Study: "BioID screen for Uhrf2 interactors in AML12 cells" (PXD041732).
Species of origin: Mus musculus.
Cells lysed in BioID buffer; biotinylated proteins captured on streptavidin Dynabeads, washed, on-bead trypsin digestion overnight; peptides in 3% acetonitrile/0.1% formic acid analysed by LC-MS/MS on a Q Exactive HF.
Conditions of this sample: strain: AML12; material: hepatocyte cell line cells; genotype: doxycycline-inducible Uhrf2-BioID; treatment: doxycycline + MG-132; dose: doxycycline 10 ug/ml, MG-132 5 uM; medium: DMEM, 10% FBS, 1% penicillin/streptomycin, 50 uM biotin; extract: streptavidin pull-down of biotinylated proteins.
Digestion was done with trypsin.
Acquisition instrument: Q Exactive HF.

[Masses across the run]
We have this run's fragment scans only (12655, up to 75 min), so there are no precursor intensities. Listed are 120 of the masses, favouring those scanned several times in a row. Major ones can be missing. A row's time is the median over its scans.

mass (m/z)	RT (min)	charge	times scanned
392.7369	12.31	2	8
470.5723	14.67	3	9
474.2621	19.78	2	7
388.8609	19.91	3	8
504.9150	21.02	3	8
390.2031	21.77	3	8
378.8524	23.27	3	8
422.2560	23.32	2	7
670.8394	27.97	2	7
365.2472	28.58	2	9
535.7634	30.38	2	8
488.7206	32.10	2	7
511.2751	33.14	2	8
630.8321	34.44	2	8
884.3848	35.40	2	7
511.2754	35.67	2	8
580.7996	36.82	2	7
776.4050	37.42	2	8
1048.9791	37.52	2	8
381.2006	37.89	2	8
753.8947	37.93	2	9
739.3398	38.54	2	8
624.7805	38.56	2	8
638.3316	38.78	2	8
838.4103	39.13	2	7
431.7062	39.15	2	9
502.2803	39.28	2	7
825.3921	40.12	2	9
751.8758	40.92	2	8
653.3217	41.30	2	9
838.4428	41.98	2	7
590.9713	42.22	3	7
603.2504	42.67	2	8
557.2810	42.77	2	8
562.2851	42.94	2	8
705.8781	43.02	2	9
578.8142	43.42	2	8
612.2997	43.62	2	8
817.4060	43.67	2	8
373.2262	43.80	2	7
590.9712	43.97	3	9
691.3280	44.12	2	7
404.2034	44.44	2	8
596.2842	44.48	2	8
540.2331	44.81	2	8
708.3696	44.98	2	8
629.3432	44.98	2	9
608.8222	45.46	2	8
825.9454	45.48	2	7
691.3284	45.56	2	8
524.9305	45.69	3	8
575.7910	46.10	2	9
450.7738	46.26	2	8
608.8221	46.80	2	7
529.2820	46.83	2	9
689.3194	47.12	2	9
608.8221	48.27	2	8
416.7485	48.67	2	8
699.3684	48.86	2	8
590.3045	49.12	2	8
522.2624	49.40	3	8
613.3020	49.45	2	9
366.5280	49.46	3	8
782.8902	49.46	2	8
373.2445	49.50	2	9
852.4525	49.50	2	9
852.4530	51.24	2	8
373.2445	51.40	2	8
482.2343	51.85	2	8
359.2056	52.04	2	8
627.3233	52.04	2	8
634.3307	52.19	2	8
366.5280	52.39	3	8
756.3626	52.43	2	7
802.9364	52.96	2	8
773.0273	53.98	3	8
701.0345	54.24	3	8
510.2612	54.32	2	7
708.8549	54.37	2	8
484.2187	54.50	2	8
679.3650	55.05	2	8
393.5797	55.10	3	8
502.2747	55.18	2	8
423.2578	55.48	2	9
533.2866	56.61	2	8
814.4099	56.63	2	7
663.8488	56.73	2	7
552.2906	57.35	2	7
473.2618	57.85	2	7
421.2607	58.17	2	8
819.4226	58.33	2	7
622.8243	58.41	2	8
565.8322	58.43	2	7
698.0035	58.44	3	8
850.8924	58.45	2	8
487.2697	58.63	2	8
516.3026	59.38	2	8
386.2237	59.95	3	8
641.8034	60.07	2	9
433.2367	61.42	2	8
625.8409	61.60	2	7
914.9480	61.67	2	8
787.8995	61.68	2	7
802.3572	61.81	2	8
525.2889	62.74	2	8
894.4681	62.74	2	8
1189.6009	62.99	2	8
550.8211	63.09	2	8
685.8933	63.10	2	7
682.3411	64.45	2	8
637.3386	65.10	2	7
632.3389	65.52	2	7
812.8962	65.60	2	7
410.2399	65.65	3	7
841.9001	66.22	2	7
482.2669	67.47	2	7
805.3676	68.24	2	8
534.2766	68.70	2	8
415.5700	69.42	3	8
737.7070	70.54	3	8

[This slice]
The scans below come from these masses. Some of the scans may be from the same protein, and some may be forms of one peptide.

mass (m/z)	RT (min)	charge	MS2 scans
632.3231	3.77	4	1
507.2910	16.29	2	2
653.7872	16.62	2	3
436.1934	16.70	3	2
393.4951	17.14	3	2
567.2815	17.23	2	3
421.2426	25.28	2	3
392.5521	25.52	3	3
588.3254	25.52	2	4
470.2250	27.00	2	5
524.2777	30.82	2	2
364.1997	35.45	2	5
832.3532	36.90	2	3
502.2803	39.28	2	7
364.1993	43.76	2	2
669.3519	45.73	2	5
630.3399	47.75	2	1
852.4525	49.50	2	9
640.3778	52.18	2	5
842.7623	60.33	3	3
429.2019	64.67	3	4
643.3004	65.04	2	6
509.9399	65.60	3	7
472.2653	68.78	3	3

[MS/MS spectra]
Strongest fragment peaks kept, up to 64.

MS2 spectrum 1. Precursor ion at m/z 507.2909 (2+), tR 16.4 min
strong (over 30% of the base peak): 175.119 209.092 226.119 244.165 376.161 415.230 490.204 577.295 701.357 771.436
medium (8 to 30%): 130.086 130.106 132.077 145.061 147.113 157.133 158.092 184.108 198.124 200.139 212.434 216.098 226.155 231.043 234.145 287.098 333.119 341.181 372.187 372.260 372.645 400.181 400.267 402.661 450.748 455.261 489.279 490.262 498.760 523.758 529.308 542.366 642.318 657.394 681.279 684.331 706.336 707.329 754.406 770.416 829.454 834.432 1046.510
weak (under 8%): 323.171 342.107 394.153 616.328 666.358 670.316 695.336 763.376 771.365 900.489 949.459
Interpreted peaks:
m/z 130.086: y1-NH3
m/z 147.113: y1
m/z 226.119: b2-NH3
m/z 226.155: y2-H2O
m/z 244.165: y2
m/z 287.098: internal NDG
m/z 372.260: y3
m/z 400.181: internal NDGL
m/z 542.366: y5
m/z 642.318: b6
m/z 657.394: y6
m/z 754.406: y7-NH3
m/z 770.416: b7
m/z 771.436: y7
Peptide call: NKNDGLKPK, almost certain, 99%
Probably co-isolated: KSGAQPDKESTVDR, 3+, precursor 506.59. Ions: y1 175.119, y4 490.262, y5 577.295, b7 684.331, y6 706.336, y7 834.432, y8 949.459, y9 1046.510

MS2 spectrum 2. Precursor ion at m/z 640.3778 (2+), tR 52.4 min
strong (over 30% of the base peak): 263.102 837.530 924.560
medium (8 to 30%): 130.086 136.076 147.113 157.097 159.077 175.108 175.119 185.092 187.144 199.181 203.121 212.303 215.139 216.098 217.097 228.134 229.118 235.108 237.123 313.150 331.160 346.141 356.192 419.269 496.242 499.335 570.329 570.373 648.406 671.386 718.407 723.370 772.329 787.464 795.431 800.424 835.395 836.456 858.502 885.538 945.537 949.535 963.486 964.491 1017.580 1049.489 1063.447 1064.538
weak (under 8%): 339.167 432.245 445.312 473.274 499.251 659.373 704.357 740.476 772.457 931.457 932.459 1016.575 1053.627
Interpreted peaks:
m/z 175.119: y1
m/z 228.134: b2
m/z 313.150: internal QSP
m/z 339.167: b3-NH3
m/z 356.192: b3
m/z 419.269: y8++
m/z 499.335: y4
m/z 570.373: y5
m/z 740.476: y7
m/z 837.530: y8
m/z 924.560: y9
Peptide call: LNQSPGLAPVKR, almost certain, 99%
Probably co-isolated: FDASAENVGIKK, 2+, precursor 639.84. Ions: y1 147.113, b2 263.102, y4 445.312, y7 787.464, y8 858.502, y9 945.537, y10 1016.575

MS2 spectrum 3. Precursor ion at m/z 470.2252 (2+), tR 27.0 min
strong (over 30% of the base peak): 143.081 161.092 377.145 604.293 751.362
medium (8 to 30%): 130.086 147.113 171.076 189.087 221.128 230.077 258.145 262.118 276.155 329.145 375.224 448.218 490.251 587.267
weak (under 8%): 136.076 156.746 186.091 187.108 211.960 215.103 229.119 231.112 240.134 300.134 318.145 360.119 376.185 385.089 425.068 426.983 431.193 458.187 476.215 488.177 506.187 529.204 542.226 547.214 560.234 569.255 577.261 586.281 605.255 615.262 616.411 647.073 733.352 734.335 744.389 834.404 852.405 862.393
Interpreted peaks:
m/z 130.086: y1-NH3
m/z 147.113: y1
m/z 161.092: a2
m/z 171.076: b2-H2O
m/z 187.108: internal DV-CO
m/z 189.087: b2
m/z 215.103: internal DV
m/z 229.119: internal VE
m/z 230.077: internal ND
m/z 258.145: y2-H2O
m/z 262.118: internal FN
m/z 276.155: y2
m/z 318.145: b3-H2O
m/z 329.145: internal NDV
m/z 375.224: y3
m/z 376.185: y6++
m/z 377.145: internal FND
m/z 458.187: internal NDVE
m/z 476.215: internal FNDV
m/z 490.251: y4
m/z 547.214: b5-H2O
m/z 586.281: y5-H2O
m/z 587.267: y5-NH3
m/z 604.293: y5
m/z 733.352: y6-H2O
m/z 734.335: y6-NH3
m/z 751.362: y6
m/z 834.404: y7-H2O
m/z 852.405: y7
Peptide call: STFNDVEK, almost certain, 99%

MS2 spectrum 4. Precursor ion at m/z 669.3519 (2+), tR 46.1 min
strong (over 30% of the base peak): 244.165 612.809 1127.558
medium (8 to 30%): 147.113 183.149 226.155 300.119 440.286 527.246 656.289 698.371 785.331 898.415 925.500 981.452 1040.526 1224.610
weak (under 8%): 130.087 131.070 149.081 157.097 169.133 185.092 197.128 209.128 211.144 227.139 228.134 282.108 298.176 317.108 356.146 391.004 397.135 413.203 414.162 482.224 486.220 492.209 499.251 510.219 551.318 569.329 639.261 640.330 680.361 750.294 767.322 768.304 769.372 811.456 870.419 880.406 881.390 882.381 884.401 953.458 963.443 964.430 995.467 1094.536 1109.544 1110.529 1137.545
Interpreted peaks:
m/z 130.087: y1-NH3
m/z 147.113: y1
m/z 157.097: internal PS-CO
m/z 169.133: internal PV-CO
m/z 183.149: a2
m/z 185.092: internal PS
m/z 197.128: internal PV
m/z 211.144: b2
m/z 226.155: y2-H2O
m/z 227.139: y2-NH3
m/z 228.134: internal NL
m/z 244.165: y2
m/z 282.108: internal PSD-H2O
m/z 298.176: b3
m/z 300.119: internal PSD
m/z 317.108: internal SDN
m/z 356.146: internal EEP
m/z 413.203: b4
m/z 414.162: internal PSDN
m/z 440.286: y4
m/z 486.220: internal NLEE
m/z 499.251: a5
m/z 510.219: b5-NH3
m/z 527.246: b5
m/z 551.318: y5-H2O
m/z 569.329: y5
m/z 612.809: y11++
m/z 640.330: b6
m/z 656.289: internal PSDNLE
m/z 680.361: y6-H2O
m/z 698.371: y6
m/z 769.372: b7
m/z 811.456: y7
m/z 870.419: a8
m/z 880.406: b8-H2O
m/z 881.390: b8-NH3
m/z 898.415: b8
m/z 925.500: y8
m/z 995.467: b9
m/z 1040.526: y9
m/z 1094.536: b10
m/z 1109.544: y10-H2O
m/z 1110.529: y10-NH3
m/z 1127.558: y10
m/z 1224.610: y11
Peptide call: IPSDNLEEPVPK, almost certain, 99%

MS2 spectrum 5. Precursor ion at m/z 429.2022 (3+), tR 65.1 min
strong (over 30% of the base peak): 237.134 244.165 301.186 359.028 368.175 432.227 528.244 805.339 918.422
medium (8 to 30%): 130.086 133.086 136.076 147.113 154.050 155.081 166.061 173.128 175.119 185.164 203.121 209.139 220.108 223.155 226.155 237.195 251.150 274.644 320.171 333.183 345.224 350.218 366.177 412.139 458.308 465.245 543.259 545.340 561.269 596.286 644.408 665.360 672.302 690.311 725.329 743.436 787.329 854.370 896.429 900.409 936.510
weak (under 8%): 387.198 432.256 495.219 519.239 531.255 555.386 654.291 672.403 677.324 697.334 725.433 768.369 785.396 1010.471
Interpreted peaks:
m/z 130.086: y1-NH3
m/z 147.113: y1
m/z 155.081: internal GP
m/z 203.121: a2
m/z 209.139: internal VH-CO
m/z 223.155: internal HI-CO
m/z 226.155: y2-H2O
m/z 237.134: internal VH
m/z 244.165: y2
m/z 251.150: internal HI
m/z 301.186: y3
m/z 350.218: internal VHI
m/z 366.177: internal HID
m/z 368.175: b3
m/z 432.227: y4
m/z 465.245: internal VHID
m/z 495.219: internal HIDE
m/z 519.239: y9-H2O++
m/z 528.244: y9++
m/z 543.259: y5-H2O
m/z 561.269: y5
m/z 596.286: b5
m/z 672.302: y6-H2O
m/z 690.311: y6
m/z 697.334: a6
m/z 725.329: b6
m/z 787.329: y7-H2O
m/z 805.339: y7
m/z 854.370: b7
m/z 900.409: y8-H2O
m/z 918.422: y8
Peptide call: MVHIDEEMGPK, almost certain, 99%

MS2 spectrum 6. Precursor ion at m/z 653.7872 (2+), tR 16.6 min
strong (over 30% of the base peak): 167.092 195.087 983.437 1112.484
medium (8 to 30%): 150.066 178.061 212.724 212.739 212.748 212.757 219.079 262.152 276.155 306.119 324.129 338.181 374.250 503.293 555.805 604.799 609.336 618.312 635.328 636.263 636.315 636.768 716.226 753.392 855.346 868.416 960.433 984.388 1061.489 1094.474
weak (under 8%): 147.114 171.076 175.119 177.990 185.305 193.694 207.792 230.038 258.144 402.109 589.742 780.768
Interpreted peaks:
m/z 147.114: y1
m/z 167.092: a2
m/z 195.087: b2
m/z 306.119: b3-H2O
m/z 324.129: b3
m/z 374.250: y3
m/z 503.293: y4
m/z 753.392: y6
m/z 868.416: y7
m/z 983.437: y8
m/z 1094.474: y9-H2O
m/z 1112.484: y9
Peptide call: GHEDDSYEARK, almost certain, 99%

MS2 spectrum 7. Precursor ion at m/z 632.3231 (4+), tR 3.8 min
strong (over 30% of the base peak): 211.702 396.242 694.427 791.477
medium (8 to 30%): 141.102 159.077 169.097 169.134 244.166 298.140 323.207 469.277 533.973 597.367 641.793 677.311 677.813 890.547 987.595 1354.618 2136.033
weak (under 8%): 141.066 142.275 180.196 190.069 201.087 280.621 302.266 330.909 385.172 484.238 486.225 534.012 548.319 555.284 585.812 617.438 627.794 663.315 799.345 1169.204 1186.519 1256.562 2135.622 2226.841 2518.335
Interpreted peaks:
m/z 141.102: internal AP-CO
m/z 159.077: a2
m/z 169.097: internal AP
m/z 201.087: internal AE
m/z 244.166: y2
m/z 298.140: internal PAE
m/z 323.207: internal PPK
m/z 385.172: internal PAES
m/z 396.242: y7++
m/z 469.277: y4
m/z 484.238: internal PAESV
m/z 548.319: internal PPKPQ
m/z 597.367: y5
m/z 677.813: b13++
m/z 694.427: y6
m/z 791.477: y7
m/z 890.547: y8
m/z 987.595: y9
m/z 1354.618: b13
Peptide call: DAPAESVAYHAQNNAPVPPKPQPK, highly likely, 90%

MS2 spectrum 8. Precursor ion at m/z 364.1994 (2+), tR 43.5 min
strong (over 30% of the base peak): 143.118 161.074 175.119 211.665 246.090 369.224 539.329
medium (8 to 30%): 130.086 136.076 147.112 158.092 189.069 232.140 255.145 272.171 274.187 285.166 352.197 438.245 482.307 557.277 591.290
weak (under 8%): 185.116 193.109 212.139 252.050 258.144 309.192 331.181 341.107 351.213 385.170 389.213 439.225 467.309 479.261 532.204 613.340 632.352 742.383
Interpreted peaks:
m/z 158.092: y1-NH3
m/z 161.074: a2
m/z 175.119: y1
m/z 189.069: b2
m/z 246.090: b3
m/z 255.145: y2-NH3
m/z 272.171: y2
m/z 351.213: y3-H2O
m/z 352.197: y3-NH3
m/z 369.224: y3
m/z 482.307: y4
m/z 539.329: y5
Peptide call: GMGLPPR, almost certain, 99%

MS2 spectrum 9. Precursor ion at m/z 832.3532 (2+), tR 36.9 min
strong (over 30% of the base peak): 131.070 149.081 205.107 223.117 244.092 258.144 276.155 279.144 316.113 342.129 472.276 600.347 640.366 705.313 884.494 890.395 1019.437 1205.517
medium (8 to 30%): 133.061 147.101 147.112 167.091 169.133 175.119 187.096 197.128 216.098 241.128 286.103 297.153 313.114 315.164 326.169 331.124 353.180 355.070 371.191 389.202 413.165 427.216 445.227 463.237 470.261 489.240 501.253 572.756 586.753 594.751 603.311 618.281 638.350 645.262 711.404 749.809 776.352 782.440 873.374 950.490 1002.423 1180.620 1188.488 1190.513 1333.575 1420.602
Interpreted peaks:
m/z 175.119: y1
m/z 216.098: a2
m/z 244.092: b2
m/z 313.114: b3-H2O
m/z 331.124: b3
m/z 489.240: y4
m/z 594.751: y10-NH3++
m/z 618.281: y5
m/z 645.262: b5
m/z 705.313: y6
m/z 776.352: y7
m/z 873.374: y8-NH3
m/z 890.395: y8
m/z 1019.437: y9
m/z 1188.488: y10-NH3
m/z 1205.517: y10
m/z 1333.575: y11
m/z 1420.602: y12
Peptide call: DQSQWENASENAER, almost certain, 99%

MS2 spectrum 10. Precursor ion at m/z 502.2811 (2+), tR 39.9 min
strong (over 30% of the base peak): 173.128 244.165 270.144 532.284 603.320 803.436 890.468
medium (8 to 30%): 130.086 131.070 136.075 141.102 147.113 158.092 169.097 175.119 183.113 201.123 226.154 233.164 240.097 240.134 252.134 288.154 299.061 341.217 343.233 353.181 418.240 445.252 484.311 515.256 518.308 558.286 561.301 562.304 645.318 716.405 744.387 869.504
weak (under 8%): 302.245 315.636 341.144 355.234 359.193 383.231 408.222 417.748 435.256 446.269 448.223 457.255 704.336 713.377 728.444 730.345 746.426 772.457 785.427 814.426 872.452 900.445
Interpreted peaks:
m/z 158.092: y1-NH3
m/z 173.128: a2
m/z 175.119: y1
m/z 183.113: b2-H2O
m/z 201.123: b2
m/z 270.144: b3-H2O
m/z 288.154: b3
m/z 359.193: internal SSLA
m/z 383.231: b4-H2O
m/z 445.252: y4
m/z 515.256: y5-NH3
m/z 532.284: y5
m/z 603.320: y6
m/z 716.405: y7
m/z 785.427: y8-H2O
m/z 803.436: y8
m/z 872.452: y9-H2O
m/z 890.468: y9
Peptide call: ISSLASGNVR, almost certain, 99%

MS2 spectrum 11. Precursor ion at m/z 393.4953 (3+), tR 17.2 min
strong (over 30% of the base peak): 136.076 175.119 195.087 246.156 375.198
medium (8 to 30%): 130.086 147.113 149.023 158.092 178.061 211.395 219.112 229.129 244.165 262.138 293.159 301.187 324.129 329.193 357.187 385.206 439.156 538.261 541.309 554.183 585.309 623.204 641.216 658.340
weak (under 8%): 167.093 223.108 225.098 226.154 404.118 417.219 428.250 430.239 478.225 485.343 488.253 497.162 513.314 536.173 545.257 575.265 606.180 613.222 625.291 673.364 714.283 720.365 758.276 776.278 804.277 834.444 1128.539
Compared with scan 6, this peptide measures about 128.10 Da lighter. The peaks in common include scan 6's b2 and b3. Moved by the same mass: scan 6's y3 to 246.156 (y2 here), y4 to 375.198 (y3 here), y6 to 625.291 (y5 here).
Interpreted peaks:
m/z 136.076: imm(Y)
m/z 158.092: y1-NH3
m/z 167.093: a2
m/z 175.119: y1
m/z 195.087: b2
m/z 229.129: y2-NH3
m/z 246.156: y2
m/z 324.129: b3
m/z 357.187: y3-H2O
m/z 375.198: y3
m/z 439.156: b4
m/z 497.162: internal HEDD
m/z 536.173: b5-H2O
m/z 538.261: y4
m/z 554.183: b5
m/z 613.222: a6
m/z 623.204: b6-H2O
m/z 625.291: y5
m/z 641.216: b6
m/z 776.278: a7
m/z 804.277: b7
Peptide call: GHEDDSYEAR, almost certain, 99%

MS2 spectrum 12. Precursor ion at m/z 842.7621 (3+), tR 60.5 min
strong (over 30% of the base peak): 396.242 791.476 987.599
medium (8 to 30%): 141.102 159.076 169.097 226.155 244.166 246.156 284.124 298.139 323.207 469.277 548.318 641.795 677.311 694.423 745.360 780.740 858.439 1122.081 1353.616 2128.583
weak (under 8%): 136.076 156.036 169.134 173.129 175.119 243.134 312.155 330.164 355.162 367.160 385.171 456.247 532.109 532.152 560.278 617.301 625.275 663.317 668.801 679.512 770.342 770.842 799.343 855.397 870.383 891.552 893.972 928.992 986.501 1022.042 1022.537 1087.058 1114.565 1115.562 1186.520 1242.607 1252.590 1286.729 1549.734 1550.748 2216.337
Same neutral mass as scan 7, at another charge, but 57 min later. Shared peaks include scan 7's y2, y4, y6, y7, y7++ and y9.
Interpreted peaks:
m/z 136.076: imm(Y)
m/z 141.102: internal AP-CO
m/z 159.076: a2
m/z 169.097: internal AP
m/z 226.155: y2-H2O
m/z 244.166: y2
m/z 284.124: b3
m/z 298.139: internal PAE
m/z 323.207: internal PPK
m/z 355.162: b4
m/z 385.171: internal PAES
m/z 396.242: y7++
m/z 469.277: y4
m/z 548.318: internal PPKPQ
m/z 668.801: b13-H2O++
m/z 694.423: y6
m/z 770.342: b15++
m/z 770.842: b15++ 13C
m/z 780.740: y22+++
m/z 791.476: y7
m/z 928.992: y17++
m/z 987.599: y9
m/z 1022.042: y19++
m/z 1022.537: y19++ 13C
m/z 1122.081: y21++
m/z 1286.729: y12
Peptide call: DAPAESVAYHAQNNAPVPPKPQPK, highly likely, 90%

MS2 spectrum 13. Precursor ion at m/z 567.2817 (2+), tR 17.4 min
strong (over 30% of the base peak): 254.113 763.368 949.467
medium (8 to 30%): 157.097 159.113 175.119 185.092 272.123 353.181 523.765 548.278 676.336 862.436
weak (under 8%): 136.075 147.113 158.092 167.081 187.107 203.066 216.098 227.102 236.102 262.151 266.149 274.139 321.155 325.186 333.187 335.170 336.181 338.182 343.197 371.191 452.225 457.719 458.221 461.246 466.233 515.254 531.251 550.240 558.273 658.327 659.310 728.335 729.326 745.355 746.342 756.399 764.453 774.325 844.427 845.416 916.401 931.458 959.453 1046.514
Interpreted peaks:
m/z 157.097: a2
m/z 158.092: y1-NH3
m/z 159.113: internal SV-CO
m/z 167.081: b2-H2O
m/z 175.119: y1
m/z 185.092: b2
m/z 187.107: internal SV
m/z 216.098: internal SQ
m/z 254.113: b3-H2O
m/z 262.151: y2
m/z 272.123: b3
m/z 274.139: internal SVS
m/z 333.187: y3
m/z 343.197: a4
m/z 353.181: b4-H2O
m/z 371.191: b4
m/z 458.221: b5
m/z 461.246: y4
m/z 466.233: y9-H2O++
m/z 515.254: y10-NH3++
m/z 523.765: y10++
m/z 531.251: y5-NH3
m/z 548.278: y5
m/z 558.273: prec-H2O++
m/z 658.327: y6-H2O
m/z 659.310: y6-NH3
m/z 676.336: y6
m/z 745.355: y7-H2O
m/z 746.342: y7-NH3
m/z 763.368: y7
m/z 844.427: y8-H2O
m/z 845.416: y8-NH3
m/z 862.436: y8
m/z 931.458: y9-H2O
m/z 949.467: y9
m/z 1046.514: y10
Peptide call: SPSVSQSQASR, almost certain, 99%

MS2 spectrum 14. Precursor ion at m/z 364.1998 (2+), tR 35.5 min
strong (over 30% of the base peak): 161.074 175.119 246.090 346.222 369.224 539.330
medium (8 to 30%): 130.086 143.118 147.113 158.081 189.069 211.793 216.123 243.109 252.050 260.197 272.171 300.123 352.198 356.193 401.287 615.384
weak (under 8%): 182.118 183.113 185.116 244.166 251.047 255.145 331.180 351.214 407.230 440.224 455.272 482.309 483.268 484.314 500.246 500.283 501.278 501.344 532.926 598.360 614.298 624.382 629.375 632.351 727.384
The same precursor as scan 8, but 8 min earlier. Shared peaks include scan 8's b2, b3, y1, y2, y3, y4 and y5.
Interpreted peaks:
m/z 161.074: a2
m/z 175.119: y1
m/z 189.069: b2
m/z 246.090: b3
m/z 255.145: y2-NH3
m/z 272.171: y2
m/z 351.214: y3-H2O
m/z 352.198: y3-NH3
m/z 369.224: y3
m/z 482.309: y4
m/z 539.330: y5
Peptide call: GMGLPPR, almost certain, 99%

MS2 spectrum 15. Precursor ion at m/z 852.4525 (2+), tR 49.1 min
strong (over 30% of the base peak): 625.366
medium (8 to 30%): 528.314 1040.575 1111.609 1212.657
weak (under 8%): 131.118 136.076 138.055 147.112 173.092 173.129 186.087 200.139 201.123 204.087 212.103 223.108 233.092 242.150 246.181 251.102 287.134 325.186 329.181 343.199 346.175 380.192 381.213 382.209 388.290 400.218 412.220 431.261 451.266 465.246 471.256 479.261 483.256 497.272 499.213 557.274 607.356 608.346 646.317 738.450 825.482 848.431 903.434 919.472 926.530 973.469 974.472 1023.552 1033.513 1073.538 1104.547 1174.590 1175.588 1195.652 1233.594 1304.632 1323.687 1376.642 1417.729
Interpreted peaks:
m/z 136.076: imm(Y)
m/z 147.112: y1
m/z 173.092: internal TA
m/z 173.129: internal SL-CO
m/z 186.087: internal AN
m/z 201.123: internal SL
m/z 223.108: a2
m/z 233.092: b2-H2O
m/z 242.150: internal LQ
m/z 246.181: y2
m/z 251.102: b2
m/z 287.134: internal TAN
m/z 325.186: internal LQT-H2O
m/z 329.181: internal SLQ
m/z 343.199: internal LQT
m/z 346.175: b3-H2O
m/z 380.192: internal PPGQ
m/z 382.209: internal PGQV
m/z 431.261: y4
m/z 479.261: internal PPGQV
m/z 528.314: y5
m/z 625.366: y6
m/z 646.317: b6-H2O
m/z 738.450: y7
m/z 825.482: y8
m/z 926.530: y9
m/z 1023.552: y10-NH3
m/z 1040.575: y10
m/z 1111.609: y11
m/z 1212.657: y12
m/z 1323.687: y13-NH3
Peptide call: YSLQTANTSLPPGQVK, almost certain, 99%

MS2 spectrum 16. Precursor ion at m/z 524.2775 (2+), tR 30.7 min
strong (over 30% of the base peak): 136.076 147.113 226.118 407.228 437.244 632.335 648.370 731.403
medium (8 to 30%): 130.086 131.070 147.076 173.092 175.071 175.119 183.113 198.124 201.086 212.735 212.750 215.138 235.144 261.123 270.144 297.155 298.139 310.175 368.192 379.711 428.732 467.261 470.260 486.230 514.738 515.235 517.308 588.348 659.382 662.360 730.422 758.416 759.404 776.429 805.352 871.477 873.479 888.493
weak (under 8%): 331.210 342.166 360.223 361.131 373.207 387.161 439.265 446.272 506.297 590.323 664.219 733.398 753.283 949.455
Interpreted peaks:
m/z 130.086: y1-NH3
m/z 136.076: imm(Y)
m/z 147.076: a2
m/z 147.113: y1
m/z 175.071: b2
m/z 297.155: internal PQA
m/z 310.175: y2
m/z 368.192: internal PQAA
m/z 407.228: y3
m/z 428.732: y8-NH3++
m/z 437.244: y8++
m/z 467.261: internal PQAAV
m/z 506.297: y4
m/z 648.370: y6
m/z 759.404: y7-NH3
m/z 776.429: y7
m/z 873.479: y8
Peptide call: SSPQAAVPYK, almost certain, 99%

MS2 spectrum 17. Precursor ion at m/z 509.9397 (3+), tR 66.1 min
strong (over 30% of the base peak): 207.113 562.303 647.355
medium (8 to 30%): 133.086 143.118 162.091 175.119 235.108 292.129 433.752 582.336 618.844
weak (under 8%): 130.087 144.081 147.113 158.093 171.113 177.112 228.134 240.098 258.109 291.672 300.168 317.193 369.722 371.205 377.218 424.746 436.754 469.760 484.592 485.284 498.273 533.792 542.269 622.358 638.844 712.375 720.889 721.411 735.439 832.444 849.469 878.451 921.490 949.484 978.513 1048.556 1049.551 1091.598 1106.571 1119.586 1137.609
Interpreted peaks:
m/z 143.118: internal GL-CO
m/z 158.093: y1-NH3
m/z 171.113: internal GL
m/z 175.119: y1
m/z 207.113: a2
m/z 228.134: internal GLG
m/z 235.108: b2
m/z 240.098: internal EQ-H2O
m/z 258.109: internal EQ
m/z 291.672: y6++
m/z 292.129: b3
m/z 300.168: y3-NH3
m/z 317.193: y3
m/z 369.722: y7++
m/z 371.205: y4-NH3
m/z 433.752: y8++
m/z 485.284: y5
m/z 498.273: y9++
m/z 533.792: y10++
m/z 562.303: y11++
m/z 582.336: y6
m/z 618.844: y12++
m/z 638.844: y13-NH3++
m/z 647.355: y13++
m/z 712.375: y14-NH3++
m/z 720.889: y14++
m/z 721.411: y7-NH3
m/z 849.469: y8-NH3
m/z 978.513: y9-NH3
m/z 1048.556: y10-H2O
m/z 1049.551: y10-NH3
m/z 1106.571: y11-NH3
Peptide call: SFGLGAEQRPPAAAR, almost certain, 99%

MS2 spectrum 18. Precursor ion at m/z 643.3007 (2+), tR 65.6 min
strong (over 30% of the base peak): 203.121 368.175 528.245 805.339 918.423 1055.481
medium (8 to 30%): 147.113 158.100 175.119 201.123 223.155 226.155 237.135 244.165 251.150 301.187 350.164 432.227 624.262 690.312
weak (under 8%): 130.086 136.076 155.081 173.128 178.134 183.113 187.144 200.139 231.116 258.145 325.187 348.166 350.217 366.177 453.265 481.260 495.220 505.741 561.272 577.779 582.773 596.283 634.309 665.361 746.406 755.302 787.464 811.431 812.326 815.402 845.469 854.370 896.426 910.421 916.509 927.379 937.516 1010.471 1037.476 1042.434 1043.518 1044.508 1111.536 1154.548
Same neutral mass as scan 5, at another charge and at about the same time. The peaks in common include scan 5's y2, y3, y4, y5, y6, y7, y8 and y9++.
Interpreted peaks:
m/z 130.086: y1-NH3
m/z 147.113: y1
m/z 155.081: internal GP
m/z 203.121: a2
m/z 223.155: internal HI-CO
m/z 226.155: y2-H2O
m/z 231.116: b2
m/z 237.135: internal VH
m/z 244.165: y2
m/z 251.150: internal HI
m/z 301.187: y3
m/z 350.164: b3-H2O
m/z 350.217: internal VHI
m/z 366.177: internal HID
m/z 368.175: b3
m/z 432.227: y4
m/z 453.265: a4
m/z 481.260: b4
m/z 495.220: internal HIDE
m/z 528.245: y9++
m/z 561.272: y5
m/z 577.779: y10++
m/z 596.283: b5
m/z 690.312: y6
m/z 805.339: y7
m/z 854.370: b7
m/z 918.423: y8
m/z 1037.476: y9-H2O
m/z 1042.434: b9
m/z 1055.481: y9
m/z 1154.548: y10
Peptide call: MVHIDEEMGPK, almost certain, 99%

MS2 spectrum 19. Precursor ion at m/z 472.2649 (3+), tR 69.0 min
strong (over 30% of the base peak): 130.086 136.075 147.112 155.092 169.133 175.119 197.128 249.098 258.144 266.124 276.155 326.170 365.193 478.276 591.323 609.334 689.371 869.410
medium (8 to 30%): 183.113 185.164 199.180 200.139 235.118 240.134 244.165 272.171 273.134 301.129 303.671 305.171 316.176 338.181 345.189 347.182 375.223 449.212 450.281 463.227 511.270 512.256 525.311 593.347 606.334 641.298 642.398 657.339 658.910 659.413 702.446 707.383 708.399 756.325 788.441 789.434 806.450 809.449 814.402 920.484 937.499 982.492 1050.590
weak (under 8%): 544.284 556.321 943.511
Interpreted peaks:
m/z 130.086: y1-NH3
m/z 147.112: y1
m/z 169.133: internal PV-CO
m/z 197.128: internal PV
m/z 235.118: internal HP
m/z 249.098: b2-NH3
m/z 258.144: y2-H2O
m/z 266.124: b2
m/z 276.155: y2
m/z 303.671: b5++
m/z 305.171: y5++
m/z 326.170: internal PVE
m/z 338.181: internal TVH
m/z 345.189: b6-H2O++
m/z 347.182: b3-H2O
m/z 365.193: b3
m/z 375.223: y3
m/z 450.281: a4
m/z 463.227: internal HPVE
m/z 478.276: b4
m/z 591.323: y5-H2O
m/z 606.334: b5
m/z 609.334: y5
m/z 689.371: b6-H2O
m/z 707.383: b6
m/z 708.399: y6
m/z 788.441: b7-H2O
m/z 806.450: b7
m/z 809.449: y7
m/z 920.484: y8-NH3
m/z 937.499: y8
m/z 943.511: b8
m/z 1050.590: y9
Peptide call: HQVIQTVHPVEK, almost certain, 99%

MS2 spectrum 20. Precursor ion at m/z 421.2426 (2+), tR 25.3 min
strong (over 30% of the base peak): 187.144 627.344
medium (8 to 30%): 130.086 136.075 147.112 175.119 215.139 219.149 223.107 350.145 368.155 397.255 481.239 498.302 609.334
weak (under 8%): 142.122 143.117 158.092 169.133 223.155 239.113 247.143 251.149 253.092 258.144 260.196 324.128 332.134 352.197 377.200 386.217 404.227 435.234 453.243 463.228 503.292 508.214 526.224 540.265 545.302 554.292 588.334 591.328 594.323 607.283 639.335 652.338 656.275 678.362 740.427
Interpreted peaks:
m/z 130.086: y1-NH3
m/z 147.112: y1
m/z 187.144: a2
m/z 215.139: b2
m/z 223.155: internal HI-CO
m/z 239.113: internal TH
m/z 251.149: internal HI
m/z 260.196: y2
m/z 350.145: internal ETH-H2O
m/z 352.197: internal THI
m/z 368.155: internal ETH
m/z 397.255: y3
m/z 481.239: internal LETH
m/z 498.302: y4
m/z 609.334: y5-H2O
m/z 627.344: y5
m/z 740.427: y6
Peptide call: TLETHIK, almost certain, 99%
Probably co-isolated: ESHTAVVYTEK, 3+, precursor 421.88. Ions: y3 377.200, b5 526.224, y4 540.265, y5 639.335

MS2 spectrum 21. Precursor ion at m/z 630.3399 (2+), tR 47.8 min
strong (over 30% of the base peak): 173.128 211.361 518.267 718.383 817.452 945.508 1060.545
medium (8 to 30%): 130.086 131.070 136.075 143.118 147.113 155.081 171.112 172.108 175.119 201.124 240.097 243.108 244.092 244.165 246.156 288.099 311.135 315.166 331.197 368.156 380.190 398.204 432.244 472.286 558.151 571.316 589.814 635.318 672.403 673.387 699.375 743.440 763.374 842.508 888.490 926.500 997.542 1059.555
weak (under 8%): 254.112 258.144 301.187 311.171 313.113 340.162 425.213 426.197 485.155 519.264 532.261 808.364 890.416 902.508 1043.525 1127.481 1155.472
Interpreted peaks:
m/z 143.118: internal AV-CO
m/z 171.112: internal AV
m/z 173.128: a2
m/z 175.119: y1
m/z 201.124: b2
m/z 243.108: internal NGA
m/z 246.156: y2
m/z 258.144: internal AVS
m/z 315.166: b3
m/z 425.213: b5-H2O
m/z 426.197: b5-NH3
m/z 518.267: y5
m/z 718.383: y7
m/z 817.452: y8
m/z 888.490: y9
m/z 945.508: y10
m/z 1059.555: y11
Peptide call: SLNGAVSLGTNAR, almost certain, 99%

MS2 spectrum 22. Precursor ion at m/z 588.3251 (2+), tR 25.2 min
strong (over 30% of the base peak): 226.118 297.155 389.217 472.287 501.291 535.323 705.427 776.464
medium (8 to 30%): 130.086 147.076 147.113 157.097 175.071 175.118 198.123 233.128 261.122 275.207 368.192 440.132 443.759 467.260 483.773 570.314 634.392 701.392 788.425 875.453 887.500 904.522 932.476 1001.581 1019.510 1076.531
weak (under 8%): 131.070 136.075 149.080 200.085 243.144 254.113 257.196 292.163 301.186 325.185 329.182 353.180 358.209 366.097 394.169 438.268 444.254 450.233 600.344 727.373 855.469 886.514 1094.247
Against scan 16, this peptide measures about 128.10 Da heavier. Recurring here: that scan's b2 and y1. Shifted by that mass: that scan's y2 to 438.268 (y3 here), y3 to 535.323 (y4 here), y4 to 634.392 (y5 here), y6 to 776.464 (y7 here), y7 to 904.522 (y8 here).
Interpreted peaks:
m/z 130.086: y1-NH3
m/z 136.075: imm(Y)
m/z 147.076: a2
m/z 147.113: y1
m/z 175.071: b2
m/z 198.123: internal PQ-CO
m/z 226.118: internal PQ
m/z 233.128: internal PY-CO
m/z 254.113: b3-H2O
m/z 257.196: y2-H2O
m/z 261.122: internal PY
m/z 275.207: y2
m/z 292.163: internal YK
m/z 297.155: internal PQA
m/z 368.192: internal PQAA
m/z 389.217: internal PYK
m/z 438.268: y3
m/z 444.254: y8-NH3++
m/z 467.260: internal PQAAV
m/z 501.291: y9++
m/z 535.323: y4
m/z 634.392: y5
m/z 705.427: y6
m/z 776.464: y7
m/z 887.500: y8-NH3
m/z 904.522: y8
m/z 1001.581: y9
Peptide call: SSPQAAVPYKK, almost certain, 99%

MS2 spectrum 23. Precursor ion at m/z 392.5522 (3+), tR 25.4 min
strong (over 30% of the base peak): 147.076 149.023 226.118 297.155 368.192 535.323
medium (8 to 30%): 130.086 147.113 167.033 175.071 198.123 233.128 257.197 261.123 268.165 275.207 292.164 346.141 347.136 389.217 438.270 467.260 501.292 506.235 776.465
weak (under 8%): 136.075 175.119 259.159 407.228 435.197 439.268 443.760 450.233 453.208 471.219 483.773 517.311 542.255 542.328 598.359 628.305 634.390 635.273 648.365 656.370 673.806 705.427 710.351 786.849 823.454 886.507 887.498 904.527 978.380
The same neutral mass as scan 22, in a different charge state and at about the same time. Shared peaks include that scan's y2, y3, y4, y5, y6, y7, y8 and y9++.
Interpreted peaks:
m/z 130.086: y1-NH3
m/z 136.075: imm(Y)
m/z 147.076: a2
m/z 147.113: y1
m/z 175.071: b2
m/z 198.123: internal PQ-CO
m/z 226.118: internal PQ
m/z 233.128: internal PY-CO
m/z 257.197: y2-H2O
m/z 261.123: internal PY
m/z 268.165: y4++
m/z 275.207: y2
m/z 292.164: internal YK
m/z 297.155: internal PQA
m/z 368.192: internal PQAA
m/z 389.217: internal PYK
m/z 438.270: y3
m/z 453.208: b5-H2O
m/z 467.260: internal PQAAV
m/z 471.219: b5
m/z 501.292: y9++
m/z 517.311: y4-H2O
m/z 535.323: y4
m/z 542.255: b6
m/z 634.390: y5
m/z 705.427: y6
m/z 776.465: y7
m/z 887.498: y8-NH3
m/z 904.527: y8
Peptide call: SSPQAAVPYKK, almost certain, 99%

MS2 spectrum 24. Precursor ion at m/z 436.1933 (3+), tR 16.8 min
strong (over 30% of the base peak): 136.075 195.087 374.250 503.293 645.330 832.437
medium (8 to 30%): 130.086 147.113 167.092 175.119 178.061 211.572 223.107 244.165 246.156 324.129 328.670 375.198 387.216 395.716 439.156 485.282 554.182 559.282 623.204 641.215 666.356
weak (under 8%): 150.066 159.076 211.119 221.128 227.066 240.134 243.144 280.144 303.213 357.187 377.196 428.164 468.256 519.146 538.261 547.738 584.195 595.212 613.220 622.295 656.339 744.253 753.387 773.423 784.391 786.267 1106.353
The same neutral mass as scan 6, at another charge and at about the same time. Shared peaks include that scan's b2, b3, y1, y3, y4 and y6.
Interpreted peaks:
m/z 130.086: y1-NH3
m/z 136.075: imm(Y)
m/z 147.113: y1
m/z 167.092: a2
m/z 195.087: b2
m/z 243.144: y4-H2O++
m/z 303.213: y2
m/z 324.129: b3
m/z 357.187: internal EAR
m/z 374.250: y3
m/z 377.196: y6++
m/z 439.156: b4
m/z 485.282: y4-H2O
m/z 503.293: y4
m/z 547.738: y9-H2O++
m/z 554.182: b5
m/z 613.220: a6
m/z 623.204: b6-H2O
m/z 641.215: b6
m/z 666.356: y5
m/z 753.387: y6
m/z 786.267: b7-H2O
Peptide call: GHEDDSYEARK, almost certain, 99%

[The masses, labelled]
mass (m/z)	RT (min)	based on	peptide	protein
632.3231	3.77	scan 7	DAPAESVAYHAQNNAPVPPKPQPK	Adnp
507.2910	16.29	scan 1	NKNDGLKPK	Adnp
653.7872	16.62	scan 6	GHEDDSYEARK	Adnp
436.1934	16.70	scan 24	GHEDDSYEARK	Adnp
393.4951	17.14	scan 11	GHEDDSYEAR	Adnp
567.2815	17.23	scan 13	SPSVSQSQASR	Adnp
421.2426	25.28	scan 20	TLETHIK	Adnp
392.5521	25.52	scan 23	SSPQAAVPYKK	Adnp
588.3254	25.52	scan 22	SSPQAAVPYKK	Adnp
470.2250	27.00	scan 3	STFNDVEK	Adnp
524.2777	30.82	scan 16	SSPQAAVPYK	Adnp
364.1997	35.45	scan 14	GMGLPPR	Adnp
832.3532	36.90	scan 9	DQSQWENASENAER	Adnp
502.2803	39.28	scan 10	ISSLASGNVR	Adnp
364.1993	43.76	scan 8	GMGLPPR	Adnp
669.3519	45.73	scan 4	IPSDNLEEPVPK	Adnp
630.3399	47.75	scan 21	SLNGAVSLGTNAR	Adnp
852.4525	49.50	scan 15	YSLQTANTSLPPGQVK	Adnp
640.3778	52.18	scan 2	LNQSPGLAPVKR	Adnp
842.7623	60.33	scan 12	DAPAESVAYHAQNNAPVPPKPQPK	Adnp
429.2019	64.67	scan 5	MVHIDEEMGPK	Adnp
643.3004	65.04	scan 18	MVHIDEEMGPK	Adnp
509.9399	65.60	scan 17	SFGLGAEQRPPAAAR	Adnp
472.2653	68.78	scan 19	HQVIQTVHPVEK	Adnp

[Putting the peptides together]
- Scans 1, 2, 3, 4, 5, 6, 7, 8, 9, 10, 11, 12, 13, 14, 15, 16, 17, 18, 19, 20, 21, 22, 23 and 24: 19 peptides of Activity-dependent neuroprotector homeobox protein (Adnp, Q9Z103). These scans cover residues 120-126, 147-155, 204-216, 280-296, 377-418, 518-525, 532-542, 572-595, 606-616, 646-657, 705-716, 757-767, 902-913 and 1049-1062 of its 1108 residues.